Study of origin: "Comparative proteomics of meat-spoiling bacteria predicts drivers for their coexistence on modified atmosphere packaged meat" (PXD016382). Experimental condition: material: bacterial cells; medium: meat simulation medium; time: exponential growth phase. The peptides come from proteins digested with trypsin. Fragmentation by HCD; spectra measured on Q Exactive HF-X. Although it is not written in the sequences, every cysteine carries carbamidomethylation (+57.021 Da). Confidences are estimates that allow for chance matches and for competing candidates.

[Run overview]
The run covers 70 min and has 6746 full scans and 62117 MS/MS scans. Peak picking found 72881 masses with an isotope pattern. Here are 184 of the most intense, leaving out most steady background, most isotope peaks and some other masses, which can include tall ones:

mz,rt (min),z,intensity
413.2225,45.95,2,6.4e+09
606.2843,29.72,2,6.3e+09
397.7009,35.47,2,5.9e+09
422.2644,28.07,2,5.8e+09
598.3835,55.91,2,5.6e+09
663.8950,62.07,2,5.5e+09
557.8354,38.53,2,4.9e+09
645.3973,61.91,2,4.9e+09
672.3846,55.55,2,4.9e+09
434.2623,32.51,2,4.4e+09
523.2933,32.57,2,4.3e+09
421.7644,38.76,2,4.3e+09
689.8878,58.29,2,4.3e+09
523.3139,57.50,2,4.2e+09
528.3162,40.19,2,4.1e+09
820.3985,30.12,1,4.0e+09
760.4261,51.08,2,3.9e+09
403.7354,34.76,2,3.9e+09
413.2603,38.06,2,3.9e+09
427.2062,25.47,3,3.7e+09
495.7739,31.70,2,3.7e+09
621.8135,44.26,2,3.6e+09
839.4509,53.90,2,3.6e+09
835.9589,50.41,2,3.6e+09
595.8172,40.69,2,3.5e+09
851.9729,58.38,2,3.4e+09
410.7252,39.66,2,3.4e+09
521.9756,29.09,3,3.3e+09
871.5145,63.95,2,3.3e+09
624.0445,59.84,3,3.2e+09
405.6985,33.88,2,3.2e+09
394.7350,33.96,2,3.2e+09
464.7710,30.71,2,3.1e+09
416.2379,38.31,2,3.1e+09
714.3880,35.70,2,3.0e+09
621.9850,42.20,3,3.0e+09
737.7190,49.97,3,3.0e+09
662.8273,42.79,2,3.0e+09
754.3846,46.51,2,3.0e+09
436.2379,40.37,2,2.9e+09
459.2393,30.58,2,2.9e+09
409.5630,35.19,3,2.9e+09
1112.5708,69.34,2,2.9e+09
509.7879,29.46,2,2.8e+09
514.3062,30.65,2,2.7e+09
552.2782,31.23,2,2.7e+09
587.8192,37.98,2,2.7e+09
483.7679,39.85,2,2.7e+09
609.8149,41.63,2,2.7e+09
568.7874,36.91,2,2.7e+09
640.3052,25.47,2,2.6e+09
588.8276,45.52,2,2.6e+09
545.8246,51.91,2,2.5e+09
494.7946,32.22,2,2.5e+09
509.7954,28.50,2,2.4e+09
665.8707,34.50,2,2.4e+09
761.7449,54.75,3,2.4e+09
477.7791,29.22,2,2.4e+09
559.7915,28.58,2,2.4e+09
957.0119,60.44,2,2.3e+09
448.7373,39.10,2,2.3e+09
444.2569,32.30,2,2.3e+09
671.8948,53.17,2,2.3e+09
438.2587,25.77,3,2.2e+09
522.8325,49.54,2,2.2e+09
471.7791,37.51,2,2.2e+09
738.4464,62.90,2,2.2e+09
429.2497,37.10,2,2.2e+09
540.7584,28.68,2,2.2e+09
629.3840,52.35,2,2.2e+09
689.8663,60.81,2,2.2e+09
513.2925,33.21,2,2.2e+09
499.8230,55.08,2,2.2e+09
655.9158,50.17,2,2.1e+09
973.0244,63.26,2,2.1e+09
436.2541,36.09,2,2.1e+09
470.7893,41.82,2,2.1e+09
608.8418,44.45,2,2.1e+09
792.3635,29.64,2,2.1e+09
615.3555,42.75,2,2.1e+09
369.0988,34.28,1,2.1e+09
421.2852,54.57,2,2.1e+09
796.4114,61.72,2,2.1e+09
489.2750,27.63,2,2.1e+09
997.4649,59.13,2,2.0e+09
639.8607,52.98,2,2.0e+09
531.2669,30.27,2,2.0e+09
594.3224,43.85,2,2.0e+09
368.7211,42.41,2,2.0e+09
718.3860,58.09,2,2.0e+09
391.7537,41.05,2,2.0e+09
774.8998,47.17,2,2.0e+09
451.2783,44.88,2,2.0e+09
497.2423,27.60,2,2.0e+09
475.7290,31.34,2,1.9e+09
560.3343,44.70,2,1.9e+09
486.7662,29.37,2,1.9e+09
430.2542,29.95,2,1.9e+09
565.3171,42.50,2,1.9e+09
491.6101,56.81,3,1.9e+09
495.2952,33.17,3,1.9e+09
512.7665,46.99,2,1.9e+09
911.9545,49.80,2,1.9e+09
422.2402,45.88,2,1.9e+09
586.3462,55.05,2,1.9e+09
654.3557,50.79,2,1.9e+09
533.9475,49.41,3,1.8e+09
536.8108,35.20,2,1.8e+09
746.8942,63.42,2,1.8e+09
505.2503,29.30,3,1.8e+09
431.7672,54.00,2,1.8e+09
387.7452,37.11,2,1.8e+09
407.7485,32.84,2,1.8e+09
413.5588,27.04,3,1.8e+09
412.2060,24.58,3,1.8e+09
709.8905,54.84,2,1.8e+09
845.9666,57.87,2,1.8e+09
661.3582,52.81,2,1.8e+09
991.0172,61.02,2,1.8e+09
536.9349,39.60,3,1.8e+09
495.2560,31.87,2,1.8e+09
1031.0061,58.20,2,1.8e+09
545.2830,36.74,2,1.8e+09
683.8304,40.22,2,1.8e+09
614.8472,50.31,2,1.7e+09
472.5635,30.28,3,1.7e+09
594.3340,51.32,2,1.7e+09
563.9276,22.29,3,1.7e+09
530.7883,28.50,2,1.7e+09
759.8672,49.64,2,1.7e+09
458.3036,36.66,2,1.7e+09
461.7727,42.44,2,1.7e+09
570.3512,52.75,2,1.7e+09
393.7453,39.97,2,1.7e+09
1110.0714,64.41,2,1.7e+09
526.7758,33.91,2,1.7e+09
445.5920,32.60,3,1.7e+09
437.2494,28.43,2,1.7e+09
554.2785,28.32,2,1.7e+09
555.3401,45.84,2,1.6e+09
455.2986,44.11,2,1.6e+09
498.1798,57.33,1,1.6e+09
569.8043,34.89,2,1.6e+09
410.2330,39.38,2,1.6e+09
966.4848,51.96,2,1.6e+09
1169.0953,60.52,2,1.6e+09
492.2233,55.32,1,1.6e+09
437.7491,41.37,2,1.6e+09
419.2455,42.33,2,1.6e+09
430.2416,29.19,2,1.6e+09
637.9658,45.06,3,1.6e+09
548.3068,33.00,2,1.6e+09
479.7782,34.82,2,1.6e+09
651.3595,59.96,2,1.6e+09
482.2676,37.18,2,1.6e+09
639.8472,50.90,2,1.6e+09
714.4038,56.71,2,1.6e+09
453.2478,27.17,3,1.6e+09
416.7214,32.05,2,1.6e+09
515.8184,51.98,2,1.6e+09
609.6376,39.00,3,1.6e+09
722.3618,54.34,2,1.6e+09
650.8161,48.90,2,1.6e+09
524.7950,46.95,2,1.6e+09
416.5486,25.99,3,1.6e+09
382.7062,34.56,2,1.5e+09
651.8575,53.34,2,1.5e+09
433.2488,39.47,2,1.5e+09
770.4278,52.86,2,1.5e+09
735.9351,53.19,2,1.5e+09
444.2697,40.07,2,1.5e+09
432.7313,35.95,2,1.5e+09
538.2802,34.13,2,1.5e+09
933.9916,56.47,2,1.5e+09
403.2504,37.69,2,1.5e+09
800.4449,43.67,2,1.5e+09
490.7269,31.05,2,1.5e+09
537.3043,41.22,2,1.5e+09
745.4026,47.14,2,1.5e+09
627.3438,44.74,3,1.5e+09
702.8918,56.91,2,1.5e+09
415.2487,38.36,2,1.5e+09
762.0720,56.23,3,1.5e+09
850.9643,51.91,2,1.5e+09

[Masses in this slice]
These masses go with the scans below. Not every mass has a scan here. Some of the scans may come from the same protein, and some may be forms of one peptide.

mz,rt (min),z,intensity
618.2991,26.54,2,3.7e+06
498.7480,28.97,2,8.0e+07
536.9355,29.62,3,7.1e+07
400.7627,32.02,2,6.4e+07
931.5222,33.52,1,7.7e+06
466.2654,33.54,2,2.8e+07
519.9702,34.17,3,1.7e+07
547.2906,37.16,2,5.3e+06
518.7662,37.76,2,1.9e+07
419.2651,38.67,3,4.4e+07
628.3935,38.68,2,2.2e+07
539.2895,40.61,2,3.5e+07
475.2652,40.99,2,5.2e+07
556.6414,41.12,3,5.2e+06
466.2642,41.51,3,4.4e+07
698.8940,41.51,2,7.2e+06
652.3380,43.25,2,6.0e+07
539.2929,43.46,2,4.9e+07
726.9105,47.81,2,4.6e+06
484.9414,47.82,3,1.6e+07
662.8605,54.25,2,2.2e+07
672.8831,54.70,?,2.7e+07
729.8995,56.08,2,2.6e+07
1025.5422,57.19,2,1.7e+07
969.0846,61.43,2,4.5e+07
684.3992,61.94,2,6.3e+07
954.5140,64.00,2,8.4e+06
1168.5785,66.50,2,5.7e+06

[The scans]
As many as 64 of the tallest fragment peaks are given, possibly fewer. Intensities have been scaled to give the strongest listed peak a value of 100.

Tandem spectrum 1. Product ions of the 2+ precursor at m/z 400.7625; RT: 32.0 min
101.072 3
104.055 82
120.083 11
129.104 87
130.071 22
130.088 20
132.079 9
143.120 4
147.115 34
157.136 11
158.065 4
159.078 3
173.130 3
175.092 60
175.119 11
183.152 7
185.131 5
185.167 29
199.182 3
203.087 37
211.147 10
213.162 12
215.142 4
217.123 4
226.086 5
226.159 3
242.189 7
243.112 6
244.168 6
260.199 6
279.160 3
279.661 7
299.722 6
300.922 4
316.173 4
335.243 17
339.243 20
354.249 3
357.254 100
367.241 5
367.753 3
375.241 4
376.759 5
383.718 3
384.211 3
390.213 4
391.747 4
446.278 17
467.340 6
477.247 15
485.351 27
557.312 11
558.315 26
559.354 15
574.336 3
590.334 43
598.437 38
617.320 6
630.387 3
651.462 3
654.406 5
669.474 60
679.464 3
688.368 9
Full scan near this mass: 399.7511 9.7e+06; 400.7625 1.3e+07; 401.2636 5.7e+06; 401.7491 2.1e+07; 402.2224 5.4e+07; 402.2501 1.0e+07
Peak assignments:
Imm-M	104.055
y1-H2O	129.104
y1-NH3	130.088
y1	147.115
int. AI-CO	157.136
a2	175.092
int. PL-CO	183.152
int. AI	185.131
b2	203.087
int. PL	211.147
int. KP	226.159
y2-H2O	242.189
y2	260.199
y5²⁺	299.722
b3	316.173
y6²⁺	335.243
y3-H2O	339.243
y3	357.254
y4-H2O	467.340
y4	485.351
y5	598.437
b6	654.406
y6	669.474
Suggested sequence: MAIKPLK
Posterior probability: 99%
Lower-ranked matches: none found
From: DNA topoisomerase (CKN69_12530, A0A7Z8G4C2)

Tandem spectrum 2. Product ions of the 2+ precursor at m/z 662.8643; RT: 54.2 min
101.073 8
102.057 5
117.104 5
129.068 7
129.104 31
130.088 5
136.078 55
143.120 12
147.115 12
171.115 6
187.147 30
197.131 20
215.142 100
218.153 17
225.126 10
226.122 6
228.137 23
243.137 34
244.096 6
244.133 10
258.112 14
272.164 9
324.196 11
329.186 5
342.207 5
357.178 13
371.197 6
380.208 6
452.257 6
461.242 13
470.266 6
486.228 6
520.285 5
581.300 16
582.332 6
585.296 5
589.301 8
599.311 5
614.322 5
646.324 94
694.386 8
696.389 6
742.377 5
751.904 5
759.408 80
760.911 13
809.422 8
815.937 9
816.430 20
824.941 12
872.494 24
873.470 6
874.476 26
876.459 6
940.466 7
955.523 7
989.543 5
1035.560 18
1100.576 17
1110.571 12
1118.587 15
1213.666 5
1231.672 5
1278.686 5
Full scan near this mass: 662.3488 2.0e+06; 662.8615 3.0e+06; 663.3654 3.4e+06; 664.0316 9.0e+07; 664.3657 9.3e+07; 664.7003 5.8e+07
Peak assignments:
Imm-Q	101.073
Imm-E	102.057
Imm-Y	136.078
a2	187.147
b2-H2O	197.131
b2	215.142
b3	272.164
y6	809.422
y7	940.466
y9	1110.571
Suggested sequence: TLGLMQTLYER
Posterior probability: 90%
Lower-ranked matches: none found
From: DNA topoisomerase (CKN69_12530, A0A7Z8G4C2)

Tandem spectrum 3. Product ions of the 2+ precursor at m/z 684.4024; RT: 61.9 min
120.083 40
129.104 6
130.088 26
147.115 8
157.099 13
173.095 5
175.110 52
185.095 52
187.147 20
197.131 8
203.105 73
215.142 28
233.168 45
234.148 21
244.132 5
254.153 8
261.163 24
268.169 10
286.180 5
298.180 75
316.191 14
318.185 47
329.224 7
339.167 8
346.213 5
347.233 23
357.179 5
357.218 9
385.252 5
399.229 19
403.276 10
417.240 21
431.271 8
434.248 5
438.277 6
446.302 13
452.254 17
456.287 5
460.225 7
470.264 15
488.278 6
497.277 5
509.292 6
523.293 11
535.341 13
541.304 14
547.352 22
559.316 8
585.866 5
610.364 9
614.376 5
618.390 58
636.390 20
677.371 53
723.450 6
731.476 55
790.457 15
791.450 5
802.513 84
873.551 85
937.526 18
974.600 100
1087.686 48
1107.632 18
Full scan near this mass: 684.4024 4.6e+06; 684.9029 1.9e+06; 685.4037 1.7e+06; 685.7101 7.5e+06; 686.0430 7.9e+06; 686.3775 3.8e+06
Peak assignments:
Imm-F	120.083
y1-H2O	129.104
y1-NH3	130.088
y1	147.115
a2	233.168
b2	261.163
b3	318.185
y3	346.213
a4	403.276
b4	431.271
int. PAYQ	460.225
y6	677.371
y7	790.457
y8	937.526
y10	1107.632
Suggested sequence: FLGLFLPAYQAK
Posterior probability: 99%
Lower-ranked matches: none found
From: DNA topoisomerase (CKN69_12530, A0A7Z8G4C2)

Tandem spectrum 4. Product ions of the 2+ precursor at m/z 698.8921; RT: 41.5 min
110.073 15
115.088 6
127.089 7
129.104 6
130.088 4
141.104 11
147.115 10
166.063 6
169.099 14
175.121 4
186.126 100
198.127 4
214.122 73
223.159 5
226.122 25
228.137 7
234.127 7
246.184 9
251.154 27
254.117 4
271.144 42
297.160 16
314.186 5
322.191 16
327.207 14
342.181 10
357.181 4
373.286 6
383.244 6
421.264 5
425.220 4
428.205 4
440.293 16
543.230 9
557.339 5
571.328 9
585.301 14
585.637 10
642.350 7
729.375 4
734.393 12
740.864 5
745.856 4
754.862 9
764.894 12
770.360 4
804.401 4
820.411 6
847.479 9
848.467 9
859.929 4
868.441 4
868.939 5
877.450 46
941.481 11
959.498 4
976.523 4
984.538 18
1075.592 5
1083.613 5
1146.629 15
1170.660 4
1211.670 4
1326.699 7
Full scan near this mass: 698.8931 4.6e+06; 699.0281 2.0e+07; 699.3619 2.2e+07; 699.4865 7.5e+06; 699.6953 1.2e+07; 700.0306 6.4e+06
Peak assignments:
Imm-H	110.073
y1-H2O	129.104
y1-NH3	130.088
y1	147.115
a2	223.159
y2	246.184
b2	251.154
b3	322.191
b4	421.264
y5	557.339
y12²⁺	642.350
y8	848.467
y9-NH3	959.498
y9	976.523
y10	1075.592
y11	1146.629
Suggested sequence: LHAVQGFSPDVVK
Posterior probability: 99%
Lower-ranked matches: none found
From: DNA topoisomerase (CKN69_12530, A0A7Z8G4C2)
Likely co-fragmented peptide: NVGAPQAMDQVHLYSTHVK (3+, m/z 699.03): b2 214.122, b3 271.144, b4 342.181, y3 383.244, y5 571.328, y6 734.393, y7 847.479, y8 984.538, y9 1083.613, y10 1211.670, y11 1326.699

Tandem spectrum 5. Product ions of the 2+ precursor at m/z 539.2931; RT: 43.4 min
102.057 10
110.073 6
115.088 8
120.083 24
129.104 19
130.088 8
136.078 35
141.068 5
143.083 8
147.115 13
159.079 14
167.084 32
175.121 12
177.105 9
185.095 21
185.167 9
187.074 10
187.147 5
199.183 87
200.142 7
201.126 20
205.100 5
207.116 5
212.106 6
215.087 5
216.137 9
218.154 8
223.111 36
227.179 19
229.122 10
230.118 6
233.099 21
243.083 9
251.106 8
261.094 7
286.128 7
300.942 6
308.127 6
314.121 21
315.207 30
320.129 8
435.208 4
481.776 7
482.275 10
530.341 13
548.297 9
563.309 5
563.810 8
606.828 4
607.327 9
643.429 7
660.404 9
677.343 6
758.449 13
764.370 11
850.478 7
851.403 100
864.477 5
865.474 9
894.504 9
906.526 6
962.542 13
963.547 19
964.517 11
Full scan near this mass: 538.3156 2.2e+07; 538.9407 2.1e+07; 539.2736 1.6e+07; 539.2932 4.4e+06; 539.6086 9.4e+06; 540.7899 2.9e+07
Peak assignments:
Imm-E	102.057
y1	175.121
a2	199.183
b2	227.179
y3	435.208
y4	548.297
y5	677.343
y6	764.370
y7	851.403
Suggested sequence: LISSELMER
Posterior probability: 95%
Lower-ranked matches: none found
From: DNA topoisomerase (CKN69_12530, A0A7Z8G4C2)
Likely co-fragmented peptide: EMAASYGFDISKPAK (3+, m/z 538.94): y1 147.115, y2 218.154, b2 261.094, y3 315.207, y5 530.341, y7 758.449, y9 962.542

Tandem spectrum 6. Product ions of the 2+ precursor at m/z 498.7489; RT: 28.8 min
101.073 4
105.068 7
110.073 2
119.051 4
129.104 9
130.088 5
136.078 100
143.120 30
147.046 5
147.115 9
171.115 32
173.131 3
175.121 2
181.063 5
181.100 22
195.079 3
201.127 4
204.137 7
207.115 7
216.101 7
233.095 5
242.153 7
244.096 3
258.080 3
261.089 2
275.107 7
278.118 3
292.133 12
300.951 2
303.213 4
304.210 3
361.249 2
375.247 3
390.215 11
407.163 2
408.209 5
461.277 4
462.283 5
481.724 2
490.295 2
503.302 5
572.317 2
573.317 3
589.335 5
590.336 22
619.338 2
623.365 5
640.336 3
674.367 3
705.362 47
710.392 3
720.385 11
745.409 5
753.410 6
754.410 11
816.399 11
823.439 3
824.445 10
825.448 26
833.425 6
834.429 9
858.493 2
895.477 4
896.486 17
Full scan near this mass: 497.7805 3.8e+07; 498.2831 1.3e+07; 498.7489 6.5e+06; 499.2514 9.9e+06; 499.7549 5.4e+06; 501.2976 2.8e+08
Peak assignments:
Imm-Q	101.073
Imm-Y	136.078
int. SL-CO	173.131
y1	175.121
int. SL	201.127
int. SAG	216.101
int. QD	244.096
b2-NH3	275.107
b2	292.133
y4	390.215
b3	407.163
y8-H2O²⁺	408.209
y5	503.302
y6-H2O	572.317
y6	590.336
y7	705.362
y8-NH3	816.399
y8	833.425
Suggested sequence: YQDSLSAGR
Posterior probability: 99%
Lower-ranked matches: none found
From: DNA topoisomerase (CKN69_12530, A0A7Z8G4C2)
Likely co-fragmented peptide: VAAYQSAVGK (2+, m/z 497.28): y1 147.115, b2 171.115, y2 204.137, b3 242.153, y5 461.277, y6 589.335, y8 823.439

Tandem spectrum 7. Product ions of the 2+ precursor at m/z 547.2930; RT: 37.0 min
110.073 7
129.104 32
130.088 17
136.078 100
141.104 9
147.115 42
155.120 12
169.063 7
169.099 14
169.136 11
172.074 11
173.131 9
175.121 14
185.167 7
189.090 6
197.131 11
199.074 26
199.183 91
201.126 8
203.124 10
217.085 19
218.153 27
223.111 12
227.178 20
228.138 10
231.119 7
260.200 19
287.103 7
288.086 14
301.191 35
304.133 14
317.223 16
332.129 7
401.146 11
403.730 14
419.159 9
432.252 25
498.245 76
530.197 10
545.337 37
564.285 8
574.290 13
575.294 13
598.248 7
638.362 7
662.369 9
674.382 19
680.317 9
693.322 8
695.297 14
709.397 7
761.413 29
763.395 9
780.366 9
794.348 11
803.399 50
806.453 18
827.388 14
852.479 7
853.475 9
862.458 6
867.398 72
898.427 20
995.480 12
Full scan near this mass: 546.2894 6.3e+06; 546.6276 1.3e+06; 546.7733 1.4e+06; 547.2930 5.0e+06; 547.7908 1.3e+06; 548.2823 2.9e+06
Relative to scan 5, the neutral mass is about 16.00 Da heavier. The peaks in common include scan 5's b2 and y1. Shifted by that mass: scan 5's y4 to 564.285, y6 to 780.366, y7 to 867.398.
Peak assignments:
y1	175.121
a2	199.183
b2	227.178
y4	564.285
y6	780.366
y7-CH4SO	803.399
y7	867.398
Suggested sequence: LISSELM[Oxidation]ER
Posterior probability: 90%
Lower-ranked matches: none found
From: DNA topoisomerase (CKN69_12530, A0A7Z8G4C2)
Likely co-fragmented peptide: GNDPASQYLK (2+, m/z 546.78): y1 147.115, b2 172.074, y2 260.200, b3 287.103, y5 638.362, y6 709.397, y7 806.453

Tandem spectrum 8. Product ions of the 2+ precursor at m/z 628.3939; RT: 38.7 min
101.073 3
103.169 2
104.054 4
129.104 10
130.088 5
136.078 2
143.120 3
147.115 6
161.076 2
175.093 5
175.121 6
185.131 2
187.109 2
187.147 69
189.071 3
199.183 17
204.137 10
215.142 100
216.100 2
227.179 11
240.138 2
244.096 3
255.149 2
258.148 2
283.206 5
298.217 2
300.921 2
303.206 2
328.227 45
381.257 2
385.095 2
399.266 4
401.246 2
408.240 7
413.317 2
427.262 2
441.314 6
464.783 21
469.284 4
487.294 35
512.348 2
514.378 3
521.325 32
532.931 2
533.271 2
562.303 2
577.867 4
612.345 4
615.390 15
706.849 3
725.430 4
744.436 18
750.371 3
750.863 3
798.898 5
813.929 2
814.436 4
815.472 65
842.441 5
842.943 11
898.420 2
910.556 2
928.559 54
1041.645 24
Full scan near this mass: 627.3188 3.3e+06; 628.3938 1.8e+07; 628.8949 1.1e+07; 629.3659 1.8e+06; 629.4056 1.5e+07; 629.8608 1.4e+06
Peak assignments:
y1-H2O	129.104
y1-NH3	130.088
y1	147.115
int. IA	185.131
y2-NH3	187.109
a2	187.147
int. LI-CO	199.183
y2	204.137
b2	215.142
int. LI	227.179
int. EK-H2O	240.138
int. EK	258.148
int. IIA	298.217
y3	303.206
b3	328.227
y8²⁺	408.240
a4	413.317
int. IIAE	427.262
b4	441.314
y9²⁺	464.783
y5-H2O	469.284
y5	487.294
b5	512.348
y10²⁺	521.325
y11²⁺	577.867
y6	615.390
y7	744.436
y8	815.472
y9-H2O	910.556
y9	928.559
y10	1041.645
Suggested sequence: TLIIAEKPSVGK
Posterior probability: 99%
Lower-ranked matches: none found
From: DNA topoisomerase (CKN69_12530, A0A7Z8G4C2)

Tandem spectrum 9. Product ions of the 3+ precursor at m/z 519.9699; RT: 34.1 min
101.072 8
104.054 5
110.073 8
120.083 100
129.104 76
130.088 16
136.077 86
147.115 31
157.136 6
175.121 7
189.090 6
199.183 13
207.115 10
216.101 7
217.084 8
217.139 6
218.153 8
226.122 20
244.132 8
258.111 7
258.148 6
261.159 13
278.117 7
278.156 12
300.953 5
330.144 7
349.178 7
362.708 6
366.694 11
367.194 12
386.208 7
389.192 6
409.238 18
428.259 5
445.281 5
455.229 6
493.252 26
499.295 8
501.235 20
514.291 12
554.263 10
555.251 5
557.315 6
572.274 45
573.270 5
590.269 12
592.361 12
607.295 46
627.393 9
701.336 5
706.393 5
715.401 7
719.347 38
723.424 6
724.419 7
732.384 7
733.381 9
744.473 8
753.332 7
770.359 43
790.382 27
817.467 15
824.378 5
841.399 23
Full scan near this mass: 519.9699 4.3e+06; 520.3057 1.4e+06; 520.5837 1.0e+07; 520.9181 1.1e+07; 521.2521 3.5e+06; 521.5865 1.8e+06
Peak assignments:
Imm-Q	101.072
Imm-F	120.083
y1-H2O	129.104
y1-NH3	130.088
y1	147.115
y2-NH3	244.132
int. GEA	258.111
y2	261.159
b7-NH3²⁺	362.708
b4	386.208
y7²⁺	409.238
y4-NH3	428.259
y4	445.281
b5	499.295
precursor-NH3³⁺	514.291
b10²⁺	557.315
y5	592.361
b6	627.393
b13²⁺	706.393
y13²⁺	715.401
b7-H2O	723.424
y7	817.467
Suggested sequence: KGEALKNPQFAINK
Posterior probability: 99%
Lower-ranked matches: none found
From: DNA topoisomerase (CKN69_12530, A0A7Z8G4C2)
Likely co-fragmented peptide: KEQDAFAYNSQMK (3+, m/z 520.59): b2 258.148, y2 278.156, y4 493.252, b4 501.235, b5 572.274, y5 607.295, b6 719.347, y6 770.359, b7 790.382, y7 841.399

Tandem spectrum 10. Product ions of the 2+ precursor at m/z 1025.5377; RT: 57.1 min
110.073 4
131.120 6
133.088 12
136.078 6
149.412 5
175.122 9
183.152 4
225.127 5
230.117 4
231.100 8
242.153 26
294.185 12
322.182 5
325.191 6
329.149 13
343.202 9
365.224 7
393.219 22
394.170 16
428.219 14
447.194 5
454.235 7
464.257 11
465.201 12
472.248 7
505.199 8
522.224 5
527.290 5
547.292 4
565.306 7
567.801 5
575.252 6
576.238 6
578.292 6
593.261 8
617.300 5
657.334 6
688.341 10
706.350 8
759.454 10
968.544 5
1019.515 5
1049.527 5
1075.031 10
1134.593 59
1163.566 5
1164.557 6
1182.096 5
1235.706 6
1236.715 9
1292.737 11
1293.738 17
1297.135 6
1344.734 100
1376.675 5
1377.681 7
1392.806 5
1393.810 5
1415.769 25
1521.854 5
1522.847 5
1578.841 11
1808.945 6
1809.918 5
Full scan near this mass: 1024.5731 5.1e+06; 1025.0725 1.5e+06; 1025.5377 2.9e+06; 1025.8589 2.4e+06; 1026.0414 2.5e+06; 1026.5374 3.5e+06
Peak assignments:
Imm-Y	136.078
y1	175.122
b2-NH3	225.127
int. QT	230.117
int. TE	231.100
b2	242.153
b3-H2O	325.191
b3	343.202
b4-H2O	454.235
int. TEYA	465.201
b4	472.248
int. QTEY	522.224
y9²⁺	567.801
b5-H2O	617.300
b6-H2O	688.341
b6	706.350
y9	1134.593
y11	1344.734
y12	1415.769
y13	1578.841
y15	1808.945
Suggested sequence: IQTEYAPIPYDLTELQR
Posterior probability: 90%
Lower-ranked matches: none found
From: DNA topoisomerase (CKN69_12530, A0A7Z8G4C2)

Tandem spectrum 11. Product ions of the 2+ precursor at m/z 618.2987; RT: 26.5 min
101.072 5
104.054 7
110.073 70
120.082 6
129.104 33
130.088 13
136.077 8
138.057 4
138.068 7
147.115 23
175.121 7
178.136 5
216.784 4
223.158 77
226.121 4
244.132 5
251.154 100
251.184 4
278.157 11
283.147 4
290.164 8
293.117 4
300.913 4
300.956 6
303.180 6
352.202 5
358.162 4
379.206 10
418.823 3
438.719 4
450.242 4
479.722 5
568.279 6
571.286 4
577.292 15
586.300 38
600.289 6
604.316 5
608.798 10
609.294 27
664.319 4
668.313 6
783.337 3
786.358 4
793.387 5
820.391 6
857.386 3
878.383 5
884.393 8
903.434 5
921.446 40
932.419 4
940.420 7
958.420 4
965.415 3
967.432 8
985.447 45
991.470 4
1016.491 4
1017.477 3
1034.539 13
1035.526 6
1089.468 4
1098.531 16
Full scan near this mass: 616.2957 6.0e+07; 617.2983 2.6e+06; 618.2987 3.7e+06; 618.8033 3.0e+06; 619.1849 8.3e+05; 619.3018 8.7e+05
Peak assignments:
Imm-M	104.054
Imm-H	110.073
y1-H2O	129.104
y1-NH3	130.088
y1	147.115
a2	223.158
int. AAT-H2O	226.121
int. AAT	244.132
b2	251.154
y2	278.157
b3	352.202
b6²⁺	358.162
y3	379.206
y4	450.242
b9²⁺	479.722
b5	568.279
precursor-CH4SO²⁺	586.300
y6-CH4SO	604.316
precursor-H2O²⁺	609.294
y6	668.313
y7	783.337
b7	786.358
y8-CH4SO	820.391
b8	857.386
y8	884.393
y9-CH4SO	921.446
b9-H2O	940.420
y9-H2O	967.432
y9	985.447
b10	1089.468
y10	1098.531
Suggested sequence: HLTTDM[Oxidation]AATMK
Posterior probability: 99%
Lower-ranked matches: none found
From: DNA topoisomerase (CKN69_12530, A0A7Z8G4C2)

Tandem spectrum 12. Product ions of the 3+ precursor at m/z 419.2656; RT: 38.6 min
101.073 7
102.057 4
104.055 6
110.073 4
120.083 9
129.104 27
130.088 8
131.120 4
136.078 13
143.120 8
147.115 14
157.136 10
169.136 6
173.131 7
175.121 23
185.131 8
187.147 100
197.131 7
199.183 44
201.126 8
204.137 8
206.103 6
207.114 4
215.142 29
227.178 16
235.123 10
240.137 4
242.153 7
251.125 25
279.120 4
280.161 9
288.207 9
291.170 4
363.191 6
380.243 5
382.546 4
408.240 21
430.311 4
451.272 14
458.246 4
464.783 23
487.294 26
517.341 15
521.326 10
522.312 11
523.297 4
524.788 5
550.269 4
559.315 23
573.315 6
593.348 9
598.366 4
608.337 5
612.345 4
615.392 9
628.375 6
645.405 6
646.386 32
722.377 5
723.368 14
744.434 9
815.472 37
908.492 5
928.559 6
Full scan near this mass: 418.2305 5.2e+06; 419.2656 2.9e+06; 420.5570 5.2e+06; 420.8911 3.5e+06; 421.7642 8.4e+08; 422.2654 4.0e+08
The same neutral mass as scan 8, in a different charge state and at about the same time. Recurring here: that scan's y5, y6, y7, y8, y8²⁺, y9, y9²⁺ and y10²⁺.
Peak assignments:
Imm-E	102.057
y1-H2O	129.104
y1-NH3	130.088
y1	147.115
a2	187.147
b2-H2O	197.131
y2	204.137
b2	215.142
y8²⁺	408.240
y9²⁺	464.783
y5	487.294
y10²⁺	521.326
y6-NH3	598.366
y6	615.392
y7	744.434
y8	815.472
y9	928.559
Suggested sequence: TLIIAEKPSVGK
Posterior probability: 99%
Lower-ranked matches: none found
From: DNA topoisomerase (CKN69_12530, A0A7Z8G4C2)

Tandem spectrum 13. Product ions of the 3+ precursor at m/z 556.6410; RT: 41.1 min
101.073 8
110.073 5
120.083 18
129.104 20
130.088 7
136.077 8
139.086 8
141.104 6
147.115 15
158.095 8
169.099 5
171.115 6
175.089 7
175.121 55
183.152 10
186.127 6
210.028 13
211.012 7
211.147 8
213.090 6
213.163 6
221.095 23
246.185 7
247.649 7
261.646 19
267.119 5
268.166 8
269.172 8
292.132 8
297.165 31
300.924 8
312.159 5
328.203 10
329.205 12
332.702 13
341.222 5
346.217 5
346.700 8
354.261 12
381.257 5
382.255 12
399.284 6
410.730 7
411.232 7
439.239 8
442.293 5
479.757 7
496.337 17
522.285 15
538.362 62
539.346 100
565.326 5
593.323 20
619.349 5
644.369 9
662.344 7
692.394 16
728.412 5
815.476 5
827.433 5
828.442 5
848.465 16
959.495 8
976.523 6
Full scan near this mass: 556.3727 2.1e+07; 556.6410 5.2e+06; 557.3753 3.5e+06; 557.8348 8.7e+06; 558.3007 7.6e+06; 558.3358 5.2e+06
Compared with scan 4, this peptide measures about 271.13 Da heavier. Shared peaks include scan 4's y1, y2, y8 and y9. Shifted by that mass: that scan's b2 to 522.285 (b4 here), b3 to 593.323 (b5 here), b4 to 692.394 (b6 here).
Peak assignments:
Imm-Q	101.073
Imm-H	110.073
Imm-F	120.083
y1-H2O	129.104
y1-NH3	130.088
y1	147.115
y2	246.185
b4²⁺	261.646
int. GFS	292.132
b5²⁺	297.165
int. PDV	312.159
b6²⁺	346.700
b7²⁺	410.730
int. PDVV	411.232
b8²⁺	439.239
y9-H2O²⁺	479.757
b4	522.285
a5	565.326
b5	593.323
y6	644.369
b6	692.394
y8	848.465
y9-NH3	959.495
y9	976.523
Suggested sequence: DRLHAVQGFSPDVVK
Posterior probability: 99%
Lower-ranked matches: none found
From: DNA topoisomerase (CKN69_12530, A0A7Z8G4C2)

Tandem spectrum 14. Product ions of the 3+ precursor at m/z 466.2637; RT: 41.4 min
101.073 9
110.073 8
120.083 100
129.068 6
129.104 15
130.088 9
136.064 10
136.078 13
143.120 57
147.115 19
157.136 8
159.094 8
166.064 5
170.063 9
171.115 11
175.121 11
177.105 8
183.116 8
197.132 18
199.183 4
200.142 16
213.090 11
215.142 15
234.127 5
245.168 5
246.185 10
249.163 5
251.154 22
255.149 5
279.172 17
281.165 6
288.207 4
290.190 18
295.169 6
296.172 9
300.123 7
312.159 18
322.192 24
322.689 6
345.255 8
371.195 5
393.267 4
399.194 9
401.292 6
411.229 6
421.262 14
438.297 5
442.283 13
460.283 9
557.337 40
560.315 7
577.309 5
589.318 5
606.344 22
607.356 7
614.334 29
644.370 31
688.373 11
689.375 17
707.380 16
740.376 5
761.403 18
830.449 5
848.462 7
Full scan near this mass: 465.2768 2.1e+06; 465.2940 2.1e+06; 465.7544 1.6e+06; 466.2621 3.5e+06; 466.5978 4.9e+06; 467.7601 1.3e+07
The same neutral mass as scan 4, in a different charge state and at about the same time. The peaks in common include scan 4's b2, b3, b4, y1, y2, y5 and y8.
Peak assignments:
Imm-Q	101.073
Imm-H	110.073
Imm-F	120.083
y1-H2O	129.104
y1-NH3	130.088
int. AV-CO	143.120
y1	147.115
int. AV	171.115
int. PD	213.090
y2	246.185
b2	251.154
y5²⁺	279.172
int. SPD	300.123
int. PDV	312.159
b3	322.192
y6²⁺	322.689
y3	345.255
a4	393.267
int. SPDV	399.194
int. PDVV	411.229
b4	421.262
y4	460.283
y5	557.337
b6-NH3	589.318
b6	606.344
y6	644.370
y8-H2O	830.449
y8	848.462
Suggested sequence: LHAVQGFSPDVVK
Posterior probability: 99%
Lower-ranked matches: none found
From: DNA topoisomerase (CKN69_12530, A0A7Z8G4C2)

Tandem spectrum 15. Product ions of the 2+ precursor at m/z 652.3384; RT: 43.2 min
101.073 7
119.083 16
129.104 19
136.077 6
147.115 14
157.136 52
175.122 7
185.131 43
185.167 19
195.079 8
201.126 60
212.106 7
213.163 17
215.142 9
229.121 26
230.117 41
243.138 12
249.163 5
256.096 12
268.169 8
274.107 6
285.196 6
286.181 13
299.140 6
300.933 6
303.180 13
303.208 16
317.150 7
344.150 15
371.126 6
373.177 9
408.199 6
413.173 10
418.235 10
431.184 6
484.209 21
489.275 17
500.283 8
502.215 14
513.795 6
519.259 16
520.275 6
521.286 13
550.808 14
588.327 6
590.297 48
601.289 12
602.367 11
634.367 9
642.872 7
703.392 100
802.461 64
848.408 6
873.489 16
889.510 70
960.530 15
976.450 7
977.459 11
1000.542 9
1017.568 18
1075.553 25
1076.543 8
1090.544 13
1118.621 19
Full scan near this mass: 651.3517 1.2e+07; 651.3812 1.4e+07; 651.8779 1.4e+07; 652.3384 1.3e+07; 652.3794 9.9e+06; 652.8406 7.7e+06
Peak assignments:
y1	175.122
a2	201.126
b2	229.121
int. DSA-H2O	256.096
int. IAT-H2O	268.169
int. DSA	274.107
int. IAT	286.181
y3	303.180
b3	344.150
int. DSAV	373.177
b4-H2O	413.173
b4	431.184
b5-H2O	484.209
b5	502.215
y5	519.259
y6	590.297
b6	601.289
y8	802.461
y9	873.489
y10	960.530
y11	1075.553
Suggested sequence: DIDSAVIATDAGR
Posterior probability: 99%
Lower-ranked matches: none found
From: DNA topoisomerase (CKN69_12530, A0A7Z8G4C2)

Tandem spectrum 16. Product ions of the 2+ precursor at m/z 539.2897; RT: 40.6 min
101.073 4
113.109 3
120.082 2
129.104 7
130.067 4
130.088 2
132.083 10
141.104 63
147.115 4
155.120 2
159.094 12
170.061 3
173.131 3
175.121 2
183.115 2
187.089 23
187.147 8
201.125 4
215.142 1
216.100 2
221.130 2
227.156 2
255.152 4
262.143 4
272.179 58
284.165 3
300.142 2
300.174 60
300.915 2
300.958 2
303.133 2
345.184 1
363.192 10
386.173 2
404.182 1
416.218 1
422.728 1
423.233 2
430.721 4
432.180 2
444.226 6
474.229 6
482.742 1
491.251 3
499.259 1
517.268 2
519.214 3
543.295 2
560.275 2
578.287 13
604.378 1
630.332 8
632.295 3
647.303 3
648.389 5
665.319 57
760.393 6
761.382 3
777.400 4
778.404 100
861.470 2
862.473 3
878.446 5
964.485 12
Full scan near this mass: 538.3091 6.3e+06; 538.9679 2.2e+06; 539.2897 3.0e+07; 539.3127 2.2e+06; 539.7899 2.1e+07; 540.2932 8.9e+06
Peak assignments:
Imm-Q	101.073
y1-H2O	129.104
y1-NH3	130.088
y1	147.115
Imm-W	159.094
int. SQ	216.100
y2	262.143
a2	272.179
b2	300.174
int. SSQ	303.133
y3-H2O	345.184
y3	363.192
int. SSQT	404.182
int. ISSQ	416.218
int. SQTD	432.180
y8-NH3²⁺	474.229
y8²⁺	482.742
y4	491.251
y5-H2O	560.275
y5	578.287
y6-H2O	647.303
y6	665.319
y7-H2O	760.393
y7-NH3	761.382
y7	778.404
y8	964.485
Suggested sequence: LWISSQTDK
Posterior probability: 99%
Lower-ranked matches: none found
From: DNA topoisomerase (CKN69_12530, A0A7Z8G4C2)
Likely co-fragmented peptide: ISTFSVGPDR (2+, m/z 539.79): y1 175.121, b2 201.125, y4 444.226, y5 543.295, y6 630.332, y7 777.400, y8 878.446

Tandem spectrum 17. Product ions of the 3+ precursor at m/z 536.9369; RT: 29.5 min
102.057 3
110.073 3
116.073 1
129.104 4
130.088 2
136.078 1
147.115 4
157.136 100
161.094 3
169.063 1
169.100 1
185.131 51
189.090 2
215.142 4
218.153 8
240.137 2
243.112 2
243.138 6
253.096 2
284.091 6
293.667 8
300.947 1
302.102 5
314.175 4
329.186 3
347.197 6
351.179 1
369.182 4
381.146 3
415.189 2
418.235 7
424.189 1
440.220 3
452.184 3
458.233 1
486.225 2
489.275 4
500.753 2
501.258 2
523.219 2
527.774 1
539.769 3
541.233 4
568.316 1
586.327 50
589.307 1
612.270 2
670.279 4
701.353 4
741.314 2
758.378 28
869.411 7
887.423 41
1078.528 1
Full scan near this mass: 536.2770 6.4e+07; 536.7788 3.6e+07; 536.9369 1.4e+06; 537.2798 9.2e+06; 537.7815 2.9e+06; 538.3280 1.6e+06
Peak assignments:
Imm-H	110.073
y1-H2O	129.104
y1-NH3	130.088
Imm-Y	136.078
y1	147.115
a2	161.094
b2	189.090
y8²⁺	458.233
y9²⁺	539.769
y10²⁺	589.307
y12-H2O²⁺	701.353
y9	1078.528
Suggested sequence: TSNQVYTDHSLTNK selected as M+1
Posterior probability: 80%
Lower-ranked matches: none of these [20%]
From: DNA topoisomerase (CKN69_12530, A0A7Z8G4C2), if the peptide is right

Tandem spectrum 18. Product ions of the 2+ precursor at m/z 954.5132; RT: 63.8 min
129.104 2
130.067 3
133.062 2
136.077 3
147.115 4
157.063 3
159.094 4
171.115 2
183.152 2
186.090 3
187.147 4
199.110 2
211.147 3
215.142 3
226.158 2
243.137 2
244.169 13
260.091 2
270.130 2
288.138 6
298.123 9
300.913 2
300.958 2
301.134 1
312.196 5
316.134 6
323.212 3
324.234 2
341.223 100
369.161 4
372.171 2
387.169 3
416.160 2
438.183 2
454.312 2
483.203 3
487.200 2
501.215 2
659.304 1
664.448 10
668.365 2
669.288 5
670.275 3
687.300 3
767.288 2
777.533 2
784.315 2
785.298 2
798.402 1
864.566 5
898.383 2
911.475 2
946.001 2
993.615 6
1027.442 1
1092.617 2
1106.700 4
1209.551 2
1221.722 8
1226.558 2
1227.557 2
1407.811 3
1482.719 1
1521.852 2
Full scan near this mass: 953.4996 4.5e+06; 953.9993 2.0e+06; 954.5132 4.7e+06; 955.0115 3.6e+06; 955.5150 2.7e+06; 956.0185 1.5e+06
Peak assignments:
y1-H2O	129.104
y1	147.115
Imm-W	159.094
int. LP-CO	183.152
int. AN	186.090
int. LP	211.147
int. LE-CO	215.142
y2-H2O	226.158
int. LE	243.137
y2	244.169
a2	288.138
b2-H2O	298.123
int. NW	301.134
b2	316.134
y3-H2O	323.212
int. LPL	324.234
y3	341.223
b3-H2O	369.161
int. WAN	372.171
b3	387.169
int. NWD	416.160
y4	454.312
b4-H2O	483.203
int. ANWD	487.200
b4	501.215
a5	659.304
y6	664.448
b5-H2O	669.288
b5-NH3	670.275
b5	687.300
y7	777.533
b6-H2O	784.315
b6-NH3	785.298
y8	864.566
b7-NH3	898.383
precursor-NH3²⁺	946.001
y9	993.615
y10	1106.700
y11	1221.722
b10-H2O	1226.558
b10-NH3	1227.557
y12	1407.811
y13	1521.852
Suggested sequence: EWANWDLESLPLIPPK
Posterior probability: 99%
Lower-ranked matches: none found
From: DNA topoisomerase (CKN69_12530, A0A7Z8G4C2)

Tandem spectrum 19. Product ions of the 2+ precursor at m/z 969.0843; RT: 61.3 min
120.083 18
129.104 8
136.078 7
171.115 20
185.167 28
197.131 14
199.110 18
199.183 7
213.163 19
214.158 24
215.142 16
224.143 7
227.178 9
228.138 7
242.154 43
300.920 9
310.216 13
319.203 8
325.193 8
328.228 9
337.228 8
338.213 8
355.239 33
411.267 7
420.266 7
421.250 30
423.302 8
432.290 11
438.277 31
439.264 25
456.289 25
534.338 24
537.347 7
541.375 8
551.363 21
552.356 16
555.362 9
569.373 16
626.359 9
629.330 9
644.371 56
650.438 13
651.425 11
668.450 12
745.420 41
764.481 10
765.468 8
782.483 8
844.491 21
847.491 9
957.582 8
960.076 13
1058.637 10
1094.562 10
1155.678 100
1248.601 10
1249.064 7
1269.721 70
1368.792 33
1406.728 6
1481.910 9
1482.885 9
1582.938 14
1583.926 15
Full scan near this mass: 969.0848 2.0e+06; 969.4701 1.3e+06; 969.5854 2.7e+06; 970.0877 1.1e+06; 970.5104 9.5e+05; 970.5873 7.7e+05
Peak assignments:
y1-H2O	129.104
int. PT-CO	171.115
int. LV-CO	185.167
int. LT-H2O	197.131
int. PT	199.110
int. LL-CO	199.183
int. LV	213.163
a2	214.158
int. LT	215.142
b2-H2O	224.143
int. LL	227.178
b2	242.154
int. LLT-H2O	310.216
y3	319.203
int. LLT	328.228
b3-H2O	337.228
b3-NH3	338.213
b3	355.239
int. PTLV	411.267
y4	432.290
b4-H2O	438.277
b4-NH3	439.264
b4	456.289
a5	541.375
b5-H2O	551.363
b5	569.373
y6-H2O	626.359
y6	644.371
b6-H2O	650.438
b6	668.450
y7	745.420
b7-H2O	764.481
b7-NH3	765.468
b7	782.483
y8	844.491
y9	957.582
precursor-H2O²⁺	960.076
y11	1155.678
y12	1269.721
y13	1368.792
y15	1582.938
Suggested sequence: QLLTLVNPTLVTPDLTAK
Posterior probability: 99%
Lower-ranked matches: none found
From: DNA topoisomerase (CKN69_12530, A0A7Z8G4C2)

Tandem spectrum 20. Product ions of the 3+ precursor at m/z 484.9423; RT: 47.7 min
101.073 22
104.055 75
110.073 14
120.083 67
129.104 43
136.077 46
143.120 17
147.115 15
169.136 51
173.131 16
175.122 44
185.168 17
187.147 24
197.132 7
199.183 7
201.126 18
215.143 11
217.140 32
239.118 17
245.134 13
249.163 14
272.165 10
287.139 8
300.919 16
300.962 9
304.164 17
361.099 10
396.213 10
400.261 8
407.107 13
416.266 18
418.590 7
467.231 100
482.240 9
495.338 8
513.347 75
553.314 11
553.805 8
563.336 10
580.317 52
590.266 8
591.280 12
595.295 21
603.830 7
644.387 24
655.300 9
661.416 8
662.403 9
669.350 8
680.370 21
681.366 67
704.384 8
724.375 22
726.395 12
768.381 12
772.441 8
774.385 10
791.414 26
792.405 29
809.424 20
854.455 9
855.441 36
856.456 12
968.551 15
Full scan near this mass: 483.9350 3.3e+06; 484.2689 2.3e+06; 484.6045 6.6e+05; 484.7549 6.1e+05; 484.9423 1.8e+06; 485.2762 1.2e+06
Peak assignments:
Imm-Q	101.073
Imm-M	104.055
Imm-Y	136.077
y1	175.122
int. TL-CO	187.147
int. TL-H2O	197.132
int. TL	215.143
int. LM-CO	217.140
int. LM	245.134
int. TLG	272.165
y2-NH3	287.139
y2	304.164
y6-H2O²⁺	396.213
b4	400.261
y3	467.231
b5-H2O	495.338
b5	513.347
y4	580.317
b6	644.387
y5	681.366
y6-H2O	791.414
y6-NH3	792.405
y6	809.424
Suggested sequence: KTLGLMQTLYER
Posterior probability: 99%
Lower-ranked matches: none found
From: DNA topoisomerase (CKN69_12530, A0A7Z8G4C2)

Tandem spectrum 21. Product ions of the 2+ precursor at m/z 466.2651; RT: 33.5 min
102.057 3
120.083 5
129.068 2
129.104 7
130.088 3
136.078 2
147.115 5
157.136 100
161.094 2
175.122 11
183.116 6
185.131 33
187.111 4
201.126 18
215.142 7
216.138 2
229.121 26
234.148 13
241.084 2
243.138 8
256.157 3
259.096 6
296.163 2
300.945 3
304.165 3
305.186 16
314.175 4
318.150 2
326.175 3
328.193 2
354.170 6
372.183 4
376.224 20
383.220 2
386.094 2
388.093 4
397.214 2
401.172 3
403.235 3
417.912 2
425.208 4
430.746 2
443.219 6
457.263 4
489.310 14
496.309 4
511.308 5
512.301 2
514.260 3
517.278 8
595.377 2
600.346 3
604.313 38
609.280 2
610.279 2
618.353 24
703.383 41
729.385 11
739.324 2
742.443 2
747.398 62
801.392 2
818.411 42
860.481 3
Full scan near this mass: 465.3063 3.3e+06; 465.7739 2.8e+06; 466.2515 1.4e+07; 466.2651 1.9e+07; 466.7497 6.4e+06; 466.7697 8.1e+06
Peak assignments:
Imm-E	102.057
y1-H2O	129.104
y1-NH3	130.088
y1	147.115
a2	157.136
b2	185.131
int. LE-CO	215.142
y2-H2O	216.138
y2	234.148
int. EE-H2O	241.084
int. LE	243.138
int. EE	259.096
b3-H2O	296.163
y3	305.186
b3	314.175
int. LEE-H2O	354.170
int. LEE	372.183
y4	376.224
b4-H2O	425.208
y8²⁺	430.746
b4	443.219
precursor-H2O²⁺	457.263
y5	489.310
y6-H2O	600.346
y6	618.353
y7-H2O	729.385
y7	747.398
y8	860.481
Suggested sequence: ALEEIAASK
Posterior probability: 99%
Lower-ranked matches: none found
From: DNA topoisomerase (CKN69_12530, A0A7Z8G4C2)
Likely co-fragmented peptide: IDVSNVER (2+, m/z 466.25): y1 175.122, b2 229.121, y2 304.165, b3 328.193, y3 403.235, y4 517.278, y5 604.313, y6 703.383, y7 818.411

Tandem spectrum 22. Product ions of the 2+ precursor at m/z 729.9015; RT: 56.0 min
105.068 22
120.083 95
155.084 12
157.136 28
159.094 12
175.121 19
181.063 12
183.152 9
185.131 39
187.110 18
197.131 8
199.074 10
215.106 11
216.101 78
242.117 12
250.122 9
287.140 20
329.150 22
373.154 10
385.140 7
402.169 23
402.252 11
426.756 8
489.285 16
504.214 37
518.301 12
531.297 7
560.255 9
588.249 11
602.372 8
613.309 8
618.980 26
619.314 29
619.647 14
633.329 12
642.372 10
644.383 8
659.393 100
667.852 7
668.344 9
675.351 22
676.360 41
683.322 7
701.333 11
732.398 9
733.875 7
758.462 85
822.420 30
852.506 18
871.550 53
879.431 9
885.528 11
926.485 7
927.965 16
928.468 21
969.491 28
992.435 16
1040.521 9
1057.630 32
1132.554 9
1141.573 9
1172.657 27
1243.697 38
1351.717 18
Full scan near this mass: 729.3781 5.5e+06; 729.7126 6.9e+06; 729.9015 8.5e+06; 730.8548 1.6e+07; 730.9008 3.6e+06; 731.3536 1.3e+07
Peak assignments:
Imm-W	159.094
y1	175.121
b2-NH3	199.074
b2	216.101
b3	287.140
int. ADW	373.154
b4-NH3	385.140
b4	402.169
y4	489.285
a5	560.255
b5	588.249
y5	602.372
y6-NH3	642.372
y6	659.393
b6-H2O	683.322
b6	701.333
y7	758.462
y8	871.550
y9	1057.630
y10	1172.657
y11	1243.697
Suggested sequence: SQADWLVGLNVTR
Posterior probability: 99%
Lower-ranked matches: none found
From: DNA topoisomerase (CKN69_12530, A0A7Z8G4C2)
Likely co-fragmented peptide: DVNYFFGTDGLGR (2+, m/z 730.85): b2 215.106, b3 329.150, y4 402.252, y7 675.351, y8 822.420, y9 969.491, y10 1132.554

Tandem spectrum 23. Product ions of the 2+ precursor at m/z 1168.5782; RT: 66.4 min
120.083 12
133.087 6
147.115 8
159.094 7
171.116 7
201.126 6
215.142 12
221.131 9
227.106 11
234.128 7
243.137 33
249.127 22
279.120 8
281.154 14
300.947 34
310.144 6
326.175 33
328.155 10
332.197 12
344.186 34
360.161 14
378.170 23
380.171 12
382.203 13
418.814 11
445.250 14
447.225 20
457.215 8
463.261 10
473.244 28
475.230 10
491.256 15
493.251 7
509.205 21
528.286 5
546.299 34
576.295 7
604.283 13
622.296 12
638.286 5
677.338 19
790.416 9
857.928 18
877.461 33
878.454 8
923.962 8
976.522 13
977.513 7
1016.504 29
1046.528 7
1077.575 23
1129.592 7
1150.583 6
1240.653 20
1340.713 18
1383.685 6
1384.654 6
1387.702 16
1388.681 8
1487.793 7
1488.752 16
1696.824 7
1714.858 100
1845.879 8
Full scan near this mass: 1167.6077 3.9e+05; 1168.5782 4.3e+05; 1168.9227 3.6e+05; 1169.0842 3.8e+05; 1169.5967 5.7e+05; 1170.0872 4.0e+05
Peak assignments:
Imm-F	120.083
y1	147.115
int. TV	201.126
a2	215.142
int. TF-CO	221.131
int. PE	227.106
b2	243.137
int. TF	249.127
int. FM	279.120
int. PET-H2O	310.144
b3-H2O	326.175
int. PET	328.155
y3	332.197
b3	344.186
int. ETF-H2O	360.161
int. ETF	378.170
int. TFM	380.171
y4	447.225
a4	463.261
b4-H2O	473.244
b4	491.256
y5-H2O	528.286
y5	546.299
b5-H2O	604.283
b5	622.296
int. PETFY	638.286
y6	677.338
y7	790.416
y15²⁺	857.928
y8	877.461
y9	976.522
y10	1077.575
y11	1240.653
y12	1387.702
y13	1488.752
y15	1714.858
y16	1845.879
Suggested sequence: IETFMPETFYTVSLMVDGQK
Posterior probability: 99%
Lower-ranked matches: none found
From: a variant or close relative of DNA topoisomerase (CKN69_12530, A0A7Z8G4C2)

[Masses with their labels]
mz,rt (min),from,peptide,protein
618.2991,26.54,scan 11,HLTTDM[Oxidation]AATMK,DNA topoisomerase (A0A7Z8G4C2)
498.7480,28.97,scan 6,YQDSLSAGR,DNA topoisomerase (A0A7Z8G4C2)
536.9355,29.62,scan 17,TSNQVYTDHSLTNK selected as M+1 (uncertain),"DNA topoisomerase (A0A7Z8G4C2), if the peptide is right"
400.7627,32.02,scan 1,MAIKPLK,DNA topoisomerase (A0A7Z8G4C2)
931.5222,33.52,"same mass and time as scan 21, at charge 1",ALEEIAASK,DNA topoisomerase (A0A7Z8G4C2)
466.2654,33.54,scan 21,ALEEIAASK,DNA topoisomerase (A0A7Z8G4C2)
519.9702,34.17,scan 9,KGEALKNPQFAINK,DNA topoisomerase (A0A7Z8G4C2)
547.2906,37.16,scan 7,LISSELM[Oxidation]ER,DNA topoisomerase (A0A7Z8G4C2)
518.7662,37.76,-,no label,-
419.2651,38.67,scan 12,TLIIAEKPSVGK,DNA topoisomerase (A0A7Z8G4C2)
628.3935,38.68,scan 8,TLIIAEKPSVGK,DNA topoisomerase (A0A7Z8G4C2)
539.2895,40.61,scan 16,LWISSQTDK,DNA topoisomerase (A0A7Z8G4C2)
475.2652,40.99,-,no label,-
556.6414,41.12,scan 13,DRLHAVQGFSPDVVK,DNA topoisomerase (A0A7Z8G4C2)
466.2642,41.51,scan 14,LHAVQGFSPDVVK,DNA topoisomerase (A0A7Z8G4C2)
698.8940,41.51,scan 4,LHAVQGFSPDVVK,DNA topoisomerase (A0A7Z8G4C2)
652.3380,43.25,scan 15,DIDSAVIATDAGR,DNA topoisomerase (A0A7Z8G4C2)
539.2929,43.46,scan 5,LISSELMER,DNA topoisomerase (A0A7Z8G4C2)
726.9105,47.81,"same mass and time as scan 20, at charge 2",KTLGLMQTLYER,DNA topoisomerase (A0A7Z8G4C2)
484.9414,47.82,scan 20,KTLGLMQTLYER,DNA topoisomerase (A0A7Z8G4C2)
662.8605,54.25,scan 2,TLGLMQTLYER,DNA topoisomerase (A0A7Z8G4C2)
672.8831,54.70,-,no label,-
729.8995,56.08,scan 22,SQADWLVGLNVTR,DNA topoisomerase (A0A7Z8G4C2)
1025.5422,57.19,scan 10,IQTEYAPIPYDLTELQR,DNA topoisomerase (A0A7Z8G4C2)
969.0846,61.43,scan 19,QLLTLVNPTLVTPDLTAK,DNA topoisomerase (A0A7Z8G4C2)
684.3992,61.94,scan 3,FLGLFLPAYQAK,DNA topoisomerase (A0A7Z8G4C2)
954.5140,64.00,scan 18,EWANWDLESLPLIPPK,DNA topoisomerase (A0A7Z8G4C2)
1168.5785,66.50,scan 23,IETFMPETFYTVSLMVDGQK,a variant or close relative of DNA topoisomerase (A0A7Z8G4C2)

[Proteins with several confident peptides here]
- Scans 1, 2, 3, 4, 5, 6, 7, 8, 9, 10, 11, 12, 13, 14, 15, 16, 18, 19, 20, 21, 22 and 23: 19 peptides of DNA topoisomerase (CKN69_12530, A0A7Z8G4C2) or of its close relatives. Scan 17 may belong here too.